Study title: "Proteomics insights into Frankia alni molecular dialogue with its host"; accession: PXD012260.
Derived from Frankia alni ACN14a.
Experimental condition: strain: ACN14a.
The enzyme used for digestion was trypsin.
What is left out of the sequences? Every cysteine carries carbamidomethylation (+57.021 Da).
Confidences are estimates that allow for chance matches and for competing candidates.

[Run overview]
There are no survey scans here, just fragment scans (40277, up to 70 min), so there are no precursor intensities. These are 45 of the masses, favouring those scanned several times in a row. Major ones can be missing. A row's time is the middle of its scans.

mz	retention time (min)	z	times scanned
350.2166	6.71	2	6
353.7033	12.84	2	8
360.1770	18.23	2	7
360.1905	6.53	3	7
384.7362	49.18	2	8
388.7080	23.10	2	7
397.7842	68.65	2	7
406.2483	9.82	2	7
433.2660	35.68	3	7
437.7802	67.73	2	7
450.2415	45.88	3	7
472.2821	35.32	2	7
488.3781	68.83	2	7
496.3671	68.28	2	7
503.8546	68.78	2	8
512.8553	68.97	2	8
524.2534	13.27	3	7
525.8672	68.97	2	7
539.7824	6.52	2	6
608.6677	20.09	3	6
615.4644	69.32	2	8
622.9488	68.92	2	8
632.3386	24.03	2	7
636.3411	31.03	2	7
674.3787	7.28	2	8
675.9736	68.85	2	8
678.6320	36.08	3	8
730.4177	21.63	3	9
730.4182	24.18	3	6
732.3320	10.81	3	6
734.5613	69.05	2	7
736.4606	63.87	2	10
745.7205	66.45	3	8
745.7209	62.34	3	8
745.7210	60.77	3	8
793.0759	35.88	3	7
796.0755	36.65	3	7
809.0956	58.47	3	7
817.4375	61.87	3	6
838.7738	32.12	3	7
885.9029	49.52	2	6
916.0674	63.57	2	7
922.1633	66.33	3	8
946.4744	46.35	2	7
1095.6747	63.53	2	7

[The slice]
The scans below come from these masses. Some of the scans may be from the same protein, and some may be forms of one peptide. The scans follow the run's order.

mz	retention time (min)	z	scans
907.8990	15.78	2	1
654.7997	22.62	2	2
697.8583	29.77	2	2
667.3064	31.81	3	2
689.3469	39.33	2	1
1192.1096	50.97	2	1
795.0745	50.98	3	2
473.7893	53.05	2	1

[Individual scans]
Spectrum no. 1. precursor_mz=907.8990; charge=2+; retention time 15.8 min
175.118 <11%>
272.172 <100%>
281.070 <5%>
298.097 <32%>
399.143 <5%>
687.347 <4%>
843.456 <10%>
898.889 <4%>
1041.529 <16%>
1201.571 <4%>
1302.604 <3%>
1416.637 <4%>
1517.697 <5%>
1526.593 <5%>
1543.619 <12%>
Match: CHTNTCPTGVATQDPR
Confidence: secure
Peaks accounted for:
175.118,y1
272.172,y2
298.097,b2
399.143,b3
687.347,y6
898.889,prec-H2O++
1041.529,y10
1201.571,y11
1302.604,y12
1416.637,y13
1517.697,y14
1526.593,b14-NH3
1543.619,b14

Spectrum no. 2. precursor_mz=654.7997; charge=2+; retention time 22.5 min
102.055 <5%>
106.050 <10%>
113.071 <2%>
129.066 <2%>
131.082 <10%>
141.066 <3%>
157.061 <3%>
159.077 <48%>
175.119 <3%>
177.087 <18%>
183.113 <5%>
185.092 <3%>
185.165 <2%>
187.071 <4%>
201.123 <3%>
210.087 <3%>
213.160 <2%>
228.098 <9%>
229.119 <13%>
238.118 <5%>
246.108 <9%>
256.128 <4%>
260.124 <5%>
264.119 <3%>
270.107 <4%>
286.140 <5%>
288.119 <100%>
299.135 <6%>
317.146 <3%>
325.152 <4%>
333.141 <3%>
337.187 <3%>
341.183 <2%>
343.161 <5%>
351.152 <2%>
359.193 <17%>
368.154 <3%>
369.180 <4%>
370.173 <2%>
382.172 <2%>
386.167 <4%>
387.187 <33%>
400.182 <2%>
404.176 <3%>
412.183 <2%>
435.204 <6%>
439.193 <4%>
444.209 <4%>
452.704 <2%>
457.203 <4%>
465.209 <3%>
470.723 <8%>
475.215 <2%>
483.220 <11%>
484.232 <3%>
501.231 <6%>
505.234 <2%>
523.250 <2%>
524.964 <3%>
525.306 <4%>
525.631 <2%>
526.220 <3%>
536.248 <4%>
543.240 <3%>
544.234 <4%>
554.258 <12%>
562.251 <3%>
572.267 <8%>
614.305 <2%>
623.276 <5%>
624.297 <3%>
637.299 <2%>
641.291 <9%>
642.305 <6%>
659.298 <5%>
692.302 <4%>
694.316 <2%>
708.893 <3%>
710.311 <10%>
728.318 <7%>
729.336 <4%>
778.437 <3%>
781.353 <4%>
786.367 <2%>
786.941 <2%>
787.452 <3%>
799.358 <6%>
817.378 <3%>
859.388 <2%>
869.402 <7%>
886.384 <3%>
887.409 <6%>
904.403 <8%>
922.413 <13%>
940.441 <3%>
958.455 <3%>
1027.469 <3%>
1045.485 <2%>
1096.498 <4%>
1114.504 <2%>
Match: TGEVPSASGTASSAS
Confidence: secure
Peaks accounted for:
102.055,E immonium
106.050,y1
131.082,a2
141.066,b2-H2O
159.077,b2
177.087,y2
185.092,internal PS
187.071,internal GE
201.123,internal EV-CO
229.119,internal EV
238.118,internal PSA-H2O
246.108,y3-H2O
256.128,internal PSA
260.124,a3
264.119,y3
270.107,b3-H2O
286.140,internal GEV
288.119,b3
317.146,internal ASGT
333.141,y4-H2O
343.161,internal PSAS
351.152,y4
359.193,a4
369.180,b4-H2O
387.187,b4
400.182,internal PSASG
404.176,y5-H2O
501.231,internal PSASGT
562.251,y7-H2O
624.297,b7-H2O
642.305,b7
729.336,b8
786.367,b9
869.402,b10-H2O
887.409,b10
904.403,y11-H2O
922.413,y11
940.441,b11-H2O
958.455,b11
1027.469,b12-H2O
1045.485,b12
1114.504,b13-H2O

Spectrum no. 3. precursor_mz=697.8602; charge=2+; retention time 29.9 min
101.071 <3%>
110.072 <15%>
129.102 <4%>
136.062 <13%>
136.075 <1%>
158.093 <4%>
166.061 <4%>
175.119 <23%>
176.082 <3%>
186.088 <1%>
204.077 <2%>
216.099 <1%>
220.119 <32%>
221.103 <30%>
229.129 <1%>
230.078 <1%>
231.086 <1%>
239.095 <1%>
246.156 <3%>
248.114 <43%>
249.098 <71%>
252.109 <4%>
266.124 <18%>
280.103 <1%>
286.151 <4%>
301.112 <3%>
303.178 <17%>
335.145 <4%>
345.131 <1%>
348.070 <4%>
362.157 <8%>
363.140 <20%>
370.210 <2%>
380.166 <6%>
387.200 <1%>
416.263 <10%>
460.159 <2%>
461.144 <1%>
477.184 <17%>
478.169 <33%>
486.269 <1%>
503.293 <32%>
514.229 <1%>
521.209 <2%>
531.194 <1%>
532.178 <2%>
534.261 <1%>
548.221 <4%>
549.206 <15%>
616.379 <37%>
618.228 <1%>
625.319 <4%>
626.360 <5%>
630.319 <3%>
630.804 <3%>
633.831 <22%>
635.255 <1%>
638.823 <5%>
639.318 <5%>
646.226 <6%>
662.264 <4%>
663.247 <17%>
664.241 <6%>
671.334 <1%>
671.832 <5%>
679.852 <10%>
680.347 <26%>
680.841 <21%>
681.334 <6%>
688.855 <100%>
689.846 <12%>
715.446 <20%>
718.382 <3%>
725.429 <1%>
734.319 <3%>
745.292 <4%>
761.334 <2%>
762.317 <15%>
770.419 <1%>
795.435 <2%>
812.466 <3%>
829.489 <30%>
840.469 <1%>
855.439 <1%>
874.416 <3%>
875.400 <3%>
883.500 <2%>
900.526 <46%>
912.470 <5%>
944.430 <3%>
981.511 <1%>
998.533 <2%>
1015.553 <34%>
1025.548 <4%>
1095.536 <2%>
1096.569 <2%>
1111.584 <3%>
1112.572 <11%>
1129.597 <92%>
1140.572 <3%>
Match: QHNDANVLSLGAR
Confidence: secure
Peaks accounted for:
101.071,a1
110.072,H immonium
158.093,y1-NH3
175.119,y1
229.129,y2-NH3
230.078,internal ND
246.156,y2
248.114,b2-H2O
249.098,b2-NH3
252.109,internal HN
266.124,b2
286.151,y3-NH3
301.112,internal NDA
303.178,y3
362.157,b3-H2O
363.140,b3-NH3
380.166,b3
416.263,y4
477.184,b4-H2O
478.169,b4-NH3
486.269,y5-NH3
503.293,y5
548.221,b5-H2O
549.206,b5-NH3
616.379,y6
625.319,y12-NH3++
633.831,y12++
662.264,b6-H2O
663.247,b6-NH3
688.855,prec-H2O++
715.446,y7
761.334,b7-H2O
762.317,b7-NH3
812.466,y8-NH3
829.489,y8
874.416,b8-H2O
875.400,b8-NH3
883.500,y9-NH3
900.526,y9
998.533,y10-NH3
1015.553,y10
1111.584,y11-H2O
1112.572,y11-NH3
1129.597,y11
Looks chimeric with: GGAIALGHALGGSGTR/2 at m/z 697.88, with b3 186.088, b5 370.210, y6 534.261, y8 718.382, y9 855.439, y10 912.470, y11 1025.548

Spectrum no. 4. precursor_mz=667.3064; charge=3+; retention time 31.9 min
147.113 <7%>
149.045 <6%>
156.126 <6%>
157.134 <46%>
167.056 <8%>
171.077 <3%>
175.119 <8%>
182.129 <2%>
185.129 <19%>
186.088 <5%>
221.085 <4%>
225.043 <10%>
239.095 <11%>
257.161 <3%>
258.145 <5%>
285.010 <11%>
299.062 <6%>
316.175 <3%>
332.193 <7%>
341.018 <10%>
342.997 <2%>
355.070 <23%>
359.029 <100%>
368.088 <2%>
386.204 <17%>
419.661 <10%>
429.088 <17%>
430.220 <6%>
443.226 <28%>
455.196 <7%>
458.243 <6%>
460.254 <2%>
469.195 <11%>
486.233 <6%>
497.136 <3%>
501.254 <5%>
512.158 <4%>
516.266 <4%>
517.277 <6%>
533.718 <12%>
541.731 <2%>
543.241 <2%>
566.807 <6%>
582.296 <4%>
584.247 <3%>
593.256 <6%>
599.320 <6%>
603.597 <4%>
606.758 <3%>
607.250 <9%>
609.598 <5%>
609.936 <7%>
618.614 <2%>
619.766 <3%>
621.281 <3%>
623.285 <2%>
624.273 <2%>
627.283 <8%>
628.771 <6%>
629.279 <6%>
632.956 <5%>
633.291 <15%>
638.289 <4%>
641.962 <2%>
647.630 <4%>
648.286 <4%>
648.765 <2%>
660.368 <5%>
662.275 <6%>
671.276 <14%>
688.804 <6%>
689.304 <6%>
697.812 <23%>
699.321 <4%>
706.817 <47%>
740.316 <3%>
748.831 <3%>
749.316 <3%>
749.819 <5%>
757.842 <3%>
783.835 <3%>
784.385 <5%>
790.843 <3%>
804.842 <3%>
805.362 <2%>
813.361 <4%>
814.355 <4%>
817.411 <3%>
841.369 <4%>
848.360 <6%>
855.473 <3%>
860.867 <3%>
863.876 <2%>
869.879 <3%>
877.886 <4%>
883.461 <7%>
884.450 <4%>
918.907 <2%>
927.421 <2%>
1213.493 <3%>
Match: no reliable match

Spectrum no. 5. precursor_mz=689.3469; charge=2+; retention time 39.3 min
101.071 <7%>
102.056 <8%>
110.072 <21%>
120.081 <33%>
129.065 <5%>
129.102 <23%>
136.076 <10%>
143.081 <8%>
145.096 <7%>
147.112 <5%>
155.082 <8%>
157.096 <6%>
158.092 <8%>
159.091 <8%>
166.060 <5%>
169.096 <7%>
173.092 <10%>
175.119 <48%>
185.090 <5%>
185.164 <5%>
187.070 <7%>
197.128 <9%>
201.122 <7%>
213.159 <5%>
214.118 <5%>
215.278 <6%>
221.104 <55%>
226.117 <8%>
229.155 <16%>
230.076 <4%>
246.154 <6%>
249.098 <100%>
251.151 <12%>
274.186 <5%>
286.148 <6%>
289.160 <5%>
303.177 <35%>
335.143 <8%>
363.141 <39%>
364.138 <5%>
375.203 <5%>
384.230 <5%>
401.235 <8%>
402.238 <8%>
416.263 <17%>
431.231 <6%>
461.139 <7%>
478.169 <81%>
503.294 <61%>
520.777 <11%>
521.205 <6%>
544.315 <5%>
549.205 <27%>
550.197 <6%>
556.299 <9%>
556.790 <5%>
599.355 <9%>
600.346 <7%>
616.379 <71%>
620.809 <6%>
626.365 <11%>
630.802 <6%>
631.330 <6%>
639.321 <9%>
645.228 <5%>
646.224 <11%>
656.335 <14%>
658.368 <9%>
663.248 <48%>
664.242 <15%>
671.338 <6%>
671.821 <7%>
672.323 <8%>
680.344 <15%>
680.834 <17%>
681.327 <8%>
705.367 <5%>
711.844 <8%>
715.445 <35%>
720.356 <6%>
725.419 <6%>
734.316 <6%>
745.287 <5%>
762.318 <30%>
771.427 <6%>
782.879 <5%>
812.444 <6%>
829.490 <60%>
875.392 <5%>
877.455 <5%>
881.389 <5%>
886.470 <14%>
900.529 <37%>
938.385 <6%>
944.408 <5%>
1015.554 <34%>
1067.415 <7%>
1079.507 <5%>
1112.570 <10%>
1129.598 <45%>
Against scan 3, this peptide measures about 17.03 Da lighter. Shared peaks include scan 3's y4, y5, y6, y7, y8, y9, y10 and y11. Shifted by that mass: that scan's b2 to 249.098, b3 to 363.141.
Match: (-17.03)-QHNDANVLSLGAR
Confidence: secure
Peaks accounted for:
101.071,Q immonium
110.072,H immonium
129.065,internal GA
158.092,y1-NH3
175.119,y1
185.164,internal VL-CO
187.070,internal DA
201.122,internal LS
213.159,internal VL
214.118,internal NV
221.104,a2
230.076,internal ND
246.154,y2
249.098,b2
286.148,y3-NH3
303.177,y3
335.143,a3
363.141,b3
416.263,y4
461.139,b4-NH3
478.169,b4
503.294,y5
549.205,b5
556.299,y11-H2O++
556.790,y11-NH3++
599.355,y6-NH3
616.379,y6
646.224,b6-NH3
663.248,b6
680.344,prec-H2O++
680.834,prec-NH3++
715.445,y7
745.287,b7-NH3
762.318,b7
829.490,y8
900.529,y9
1015.554,y10
1112.570,y11-NH3
1129.598,y11

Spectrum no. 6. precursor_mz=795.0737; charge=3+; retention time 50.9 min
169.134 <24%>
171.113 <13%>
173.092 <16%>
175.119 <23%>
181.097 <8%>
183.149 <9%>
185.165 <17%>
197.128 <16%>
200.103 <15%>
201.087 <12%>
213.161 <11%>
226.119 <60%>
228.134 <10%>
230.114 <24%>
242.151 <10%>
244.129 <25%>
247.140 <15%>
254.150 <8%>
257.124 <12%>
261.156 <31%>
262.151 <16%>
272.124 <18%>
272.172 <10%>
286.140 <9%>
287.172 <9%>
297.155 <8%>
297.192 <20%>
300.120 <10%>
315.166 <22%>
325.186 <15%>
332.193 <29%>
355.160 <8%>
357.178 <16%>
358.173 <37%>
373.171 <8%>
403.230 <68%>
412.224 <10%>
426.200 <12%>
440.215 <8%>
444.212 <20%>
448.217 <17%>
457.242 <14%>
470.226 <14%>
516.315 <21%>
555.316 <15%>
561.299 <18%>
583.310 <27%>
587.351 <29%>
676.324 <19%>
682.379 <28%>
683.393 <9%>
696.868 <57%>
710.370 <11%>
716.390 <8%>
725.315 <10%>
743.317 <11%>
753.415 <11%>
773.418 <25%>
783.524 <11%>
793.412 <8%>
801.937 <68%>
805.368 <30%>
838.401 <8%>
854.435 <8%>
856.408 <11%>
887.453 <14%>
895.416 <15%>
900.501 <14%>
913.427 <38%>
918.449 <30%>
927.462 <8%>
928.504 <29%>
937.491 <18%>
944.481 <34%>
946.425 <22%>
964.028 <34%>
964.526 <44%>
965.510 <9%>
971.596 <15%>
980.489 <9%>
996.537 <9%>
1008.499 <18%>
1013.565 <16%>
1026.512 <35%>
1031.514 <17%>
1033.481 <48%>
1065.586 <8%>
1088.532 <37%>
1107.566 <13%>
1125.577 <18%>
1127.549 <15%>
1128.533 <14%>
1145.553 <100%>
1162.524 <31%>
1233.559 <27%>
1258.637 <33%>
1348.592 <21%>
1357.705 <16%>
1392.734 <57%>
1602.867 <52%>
Match: ATAAEPDSLGIVIGGSGNGEAIAANK
Confidence: secure
Peaks accounted for:
173.092,b2
226.119,b3-H2O
228.134,internal IGG
244.129,b3
257.124,internal AAN
261.156,y2
272.124,internal AAE
287.172,a4
297.155,b4-H2O
300.120,internal PDS
315.166,b4
332.193,y3
373.171,internal TAAE
403.230,y4
426.200,b5-H2O
444.212,b5
470.226,internal PDSLG
516.315,y5
583.310,internal PDSLGI
587.351,y6
716.390,y7
725.315,b8-H2O
743.317,b8
773.418,y8
838.401,b9-H2O
856.408,b9
887.453,y9
895.416,b10-H2O
913.427,b10
927.462,y10-NH3
944.481,y10
1008.499,b11-H2O
1026.512,b11
1031.514,y11
1088.532,y12
1107.566,b12-H2O
1125.577,b12
1127.549,y13-H2O
1128.533,y13-NH3
1145.553,y13
1258.637,y14
1357.705,y15
Looks chimeric with: AGLDAEDLEDLGESR/2 at m/z 795.37, with y1 175.119, b3 242.151, y2 262.151, b4 357.178, y4 448.217, y5 561.299, y6 676.324, y7 805.368, y8 918.449, y9 1033.481, y10 1162.524, y11 1233.559, y12 1348.592

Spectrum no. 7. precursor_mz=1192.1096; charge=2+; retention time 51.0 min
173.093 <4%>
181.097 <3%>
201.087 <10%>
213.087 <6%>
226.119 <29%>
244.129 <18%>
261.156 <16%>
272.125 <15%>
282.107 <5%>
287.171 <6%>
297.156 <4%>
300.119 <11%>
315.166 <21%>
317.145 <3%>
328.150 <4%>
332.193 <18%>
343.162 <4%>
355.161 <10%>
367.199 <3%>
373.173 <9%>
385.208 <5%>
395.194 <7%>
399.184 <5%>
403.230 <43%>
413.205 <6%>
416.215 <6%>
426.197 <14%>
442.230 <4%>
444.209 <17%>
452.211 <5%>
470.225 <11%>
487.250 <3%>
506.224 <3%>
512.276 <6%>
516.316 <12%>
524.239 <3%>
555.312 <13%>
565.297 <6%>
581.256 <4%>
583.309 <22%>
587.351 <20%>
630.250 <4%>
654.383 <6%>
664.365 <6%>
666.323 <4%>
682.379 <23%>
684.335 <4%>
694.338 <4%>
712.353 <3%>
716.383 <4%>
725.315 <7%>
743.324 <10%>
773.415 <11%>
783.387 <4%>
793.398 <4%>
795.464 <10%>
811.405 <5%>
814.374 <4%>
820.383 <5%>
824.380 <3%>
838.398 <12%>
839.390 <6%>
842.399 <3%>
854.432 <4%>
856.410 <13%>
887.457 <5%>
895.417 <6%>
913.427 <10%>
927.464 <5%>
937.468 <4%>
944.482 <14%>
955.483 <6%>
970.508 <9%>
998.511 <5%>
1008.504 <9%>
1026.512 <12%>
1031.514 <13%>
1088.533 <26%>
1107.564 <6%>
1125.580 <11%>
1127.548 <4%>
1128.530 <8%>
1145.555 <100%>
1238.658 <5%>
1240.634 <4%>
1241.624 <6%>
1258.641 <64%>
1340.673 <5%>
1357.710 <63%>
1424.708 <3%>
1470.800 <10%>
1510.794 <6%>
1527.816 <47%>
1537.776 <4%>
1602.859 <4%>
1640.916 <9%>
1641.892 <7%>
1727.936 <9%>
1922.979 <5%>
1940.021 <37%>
Same neutral mass as scan 6, at another charge and at about the same time. Recurring here: that scan's y8, y9, y10, y11, y12, y13, y14 and y15.
Match: ATAAEPDSLGIVIGGSGNGEAIAANK
Confidence: secure
Peaks accounted for:
173.093,b2
201.087,internal AE
213.087,internal PD
226.119,b3-H2O
244.129,b3
261.156,y2
272.125,internal AAE
282.107,internal PDS-H2O
287.171,a4
297.156,b4-H2O
300.119,internal PDS
315.166,b4
332.193,y3
373.173,internal TAAE
385.208,internal EAIA
403.230,y4
413.205,internal PDSL
416.215,a5
426.197,b5-H2O
444.209,b5
470.225,internal PDSLG
516.316,y5
583.309,internal PDSLGI
587.351,y6
725.315,b8-H2O
743.324,b8
773.415,y8
838.398,b9-H2O
856.410,b9
887.457,y9
895.417,b10-H2O
913.427,b10
944.482,y10
970.508,y21++
998.511,a11
1008.504,b11-H2O
1026.512,b11
1031.514,y11
1088.533,y12
1107.564,b12-H2O
1125.580,b12
1127.548,y13-H2O
1128.530,y13-NH3
1145.555,y13
1238.658,b13
1240.634,y14-H2O
1241.624,y14-NH3
1258.641,y14
1340.673,y15-NH3
1357.710,y15
1470.800,y16
1510.794,y17-NH3
1527.816,y17
1727.936,y19
1922.979,y21-NH3
1940.021,y21

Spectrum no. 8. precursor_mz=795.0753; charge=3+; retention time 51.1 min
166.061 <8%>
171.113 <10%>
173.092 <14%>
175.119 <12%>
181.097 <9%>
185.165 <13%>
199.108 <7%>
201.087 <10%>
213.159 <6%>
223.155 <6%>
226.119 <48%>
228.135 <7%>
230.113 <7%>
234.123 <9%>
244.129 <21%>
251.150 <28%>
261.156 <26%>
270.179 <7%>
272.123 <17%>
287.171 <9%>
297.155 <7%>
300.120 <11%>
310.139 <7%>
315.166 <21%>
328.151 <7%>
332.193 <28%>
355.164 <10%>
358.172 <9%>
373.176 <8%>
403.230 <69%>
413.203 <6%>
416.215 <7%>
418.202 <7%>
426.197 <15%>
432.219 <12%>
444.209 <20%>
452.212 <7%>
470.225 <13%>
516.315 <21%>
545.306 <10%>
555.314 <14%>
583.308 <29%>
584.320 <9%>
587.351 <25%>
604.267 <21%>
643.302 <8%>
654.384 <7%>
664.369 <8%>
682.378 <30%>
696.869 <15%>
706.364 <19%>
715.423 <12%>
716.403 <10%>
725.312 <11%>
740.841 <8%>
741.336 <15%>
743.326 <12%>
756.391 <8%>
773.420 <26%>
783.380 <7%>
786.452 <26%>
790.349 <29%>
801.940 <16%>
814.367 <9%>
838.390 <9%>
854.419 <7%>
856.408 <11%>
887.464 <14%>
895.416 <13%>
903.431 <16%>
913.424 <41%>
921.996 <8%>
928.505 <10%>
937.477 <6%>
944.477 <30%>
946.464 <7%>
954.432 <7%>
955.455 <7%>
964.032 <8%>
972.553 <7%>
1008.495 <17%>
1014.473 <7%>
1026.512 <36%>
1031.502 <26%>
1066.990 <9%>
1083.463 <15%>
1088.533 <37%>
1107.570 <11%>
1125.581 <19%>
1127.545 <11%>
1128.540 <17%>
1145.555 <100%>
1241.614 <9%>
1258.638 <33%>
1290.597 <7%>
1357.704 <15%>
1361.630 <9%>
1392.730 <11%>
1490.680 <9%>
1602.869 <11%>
Same neutral mass as scan 7, in a different charge state and at about the same time. The peaks in common include that scan's y8, y9, y10, y11, y12, y13, y14 and y15.
Match: ATAAEPDSLGIVIGGSGNGEAIAANK
Confidence: secure
Peaks accounted for:
171.113,internal LG
173.092,b2
185.165,internal IV-CO
201.087,internal AE
213.159,internal IV
226.119,b3-H2O
228.135,internal IGG
244.129,b3
261.156,y2
270.179,internal GIV
272.123,internal AAE
287.171,a4
297.155,b4-H2O
300.120,internal PDS
315.166,b4
332.193,y3
403.230,y4
413.203,internal PDSL
416.215,a5
426.197,b5-H2O
444.209,b5
470.225,internal PDSLG
516.315,y5
583.308,internal PDSLGI
587.351,y6
725.312,b8-H2O
743.326,b8
756.391,y8-NH3
773.420,y8
838.390,b9-H2O
856.408,b9
887.464,y9
895.416,b10-H2O
913.424,b10
944.477,y10
1008.495,b11-H2O
1026.512,b11
1031.502,y11
1088.533,y12
1107.570,b12-H2O
1125.581,b12
1127.545,y13-H2O
1128.540,y13-NH3
1145.555,y13
1241.614,y14-NH3
1258.638,y14
1357.704,y15

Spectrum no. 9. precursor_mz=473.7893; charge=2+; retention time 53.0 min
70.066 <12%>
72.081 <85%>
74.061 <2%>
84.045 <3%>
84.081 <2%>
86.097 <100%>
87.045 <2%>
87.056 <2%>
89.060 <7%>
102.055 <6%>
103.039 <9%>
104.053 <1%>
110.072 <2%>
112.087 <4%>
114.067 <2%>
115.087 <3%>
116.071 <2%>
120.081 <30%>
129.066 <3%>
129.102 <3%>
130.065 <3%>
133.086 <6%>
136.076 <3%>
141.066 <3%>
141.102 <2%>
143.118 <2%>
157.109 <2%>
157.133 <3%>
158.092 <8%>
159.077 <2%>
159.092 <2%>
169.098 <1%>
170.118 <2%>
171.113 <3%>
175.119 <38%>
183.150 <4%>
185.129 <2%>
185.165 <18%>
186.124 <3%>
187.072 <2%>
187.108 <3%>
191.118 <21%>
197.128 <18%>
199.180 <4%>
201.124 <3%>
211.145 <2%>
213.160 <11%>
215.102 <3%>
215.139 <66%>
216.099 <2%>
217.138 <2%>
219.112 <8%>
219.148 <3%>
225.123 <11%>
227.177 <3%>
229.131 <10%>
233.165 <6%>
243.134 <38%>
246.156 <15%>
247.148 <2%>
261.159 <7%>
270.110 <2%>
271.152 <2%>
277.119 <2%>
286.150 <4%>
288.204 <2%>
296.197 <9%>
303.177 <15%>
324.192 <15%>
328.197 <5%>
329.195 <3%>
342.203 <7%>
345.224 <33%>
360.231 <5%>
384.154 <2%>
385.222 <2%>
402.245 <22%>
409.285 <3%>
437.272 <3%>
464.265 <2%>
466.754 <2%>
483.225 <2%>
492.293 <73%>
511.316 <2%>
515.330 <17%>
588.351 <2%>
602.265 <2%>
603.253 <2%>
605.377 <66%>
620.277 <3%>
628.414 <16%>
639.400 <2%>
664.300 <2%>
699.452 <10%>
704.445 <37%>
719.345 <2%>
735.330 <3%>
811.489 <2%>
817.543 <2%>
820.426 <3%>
Match: ELVLFVAR
Confidence: secure
Peaks accounted for:
72.081,V immonium
84.045,E-H2O immonium
86.097,L/I immonium
102.055,a1
112.087,R-NH3 immonium
120.081,F immonium
143.118,internal VA-CO
157.109,y1-H2O
158.092,y1-NH3
171.113,internal VA
175.119,y1
185.165,internal LV-CO
213.160,internal LV
215.139,a2
225.123,b2-H2O
229.131,y2-NH3
233.165,internal LF-CO
243.134,b2
246.156,y2
261.159,internal LF
324.192,b3-H2O
328.197,y3-NH3
342.203,b3
345.224,y3
360.231,internal VLF
437.272,b4-H2O
492.293,y4
588.351,y5-NH3
605.377,y5
704.445,y6

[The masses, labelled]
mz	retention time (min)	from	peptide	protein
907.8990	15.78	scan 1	CHTNTCPTGVATQDPR	Glutamate synthase(Ferredoxin) (Q0RN73)
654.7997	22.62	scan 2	TGEVPSASGTASSAS	Ribose/galactose isomerase (Q0RPL9)
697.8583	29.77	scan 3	QHNDANVLSLGAR	Ribose/galactose isomerase (Q0RPL9)
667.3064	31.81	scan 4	unknown	-
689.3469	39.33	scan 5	(-17.03)-QHNDANVLSLGAR	Ribose/galactose isomerase (Q0RPL9)
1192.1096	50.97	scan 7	ATAAEPDSLGIVIGGSGNGEAIAANK	Ribose/galactose isomerase (Q0RPL9)
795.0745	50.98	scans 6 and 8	ATAAEPDSLGIVIGGSGNGEAIAANK	Ribose/galactose isomerase (Q0RPL9)
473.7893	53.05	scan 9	ELVLFVAR	Glutamate synthase(Ferredoxin) (Q0RN73)

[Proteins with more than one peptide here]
- Scans 1 and 9: 2 peptides of Glutamate synthase(Ferredoxin) (FRAAL2367, Q0RN73). These scans cover residues 290-297 and 423-438 of its 531 residues.
- Scans 2, 3, 5, 6, 7 and 8: 3 peptides of Ribose/galactose isomerase (FRAAL1862, Q0RPL9). These scans cover residues 31-56, 76-88 and 126-140 of its 140 residues.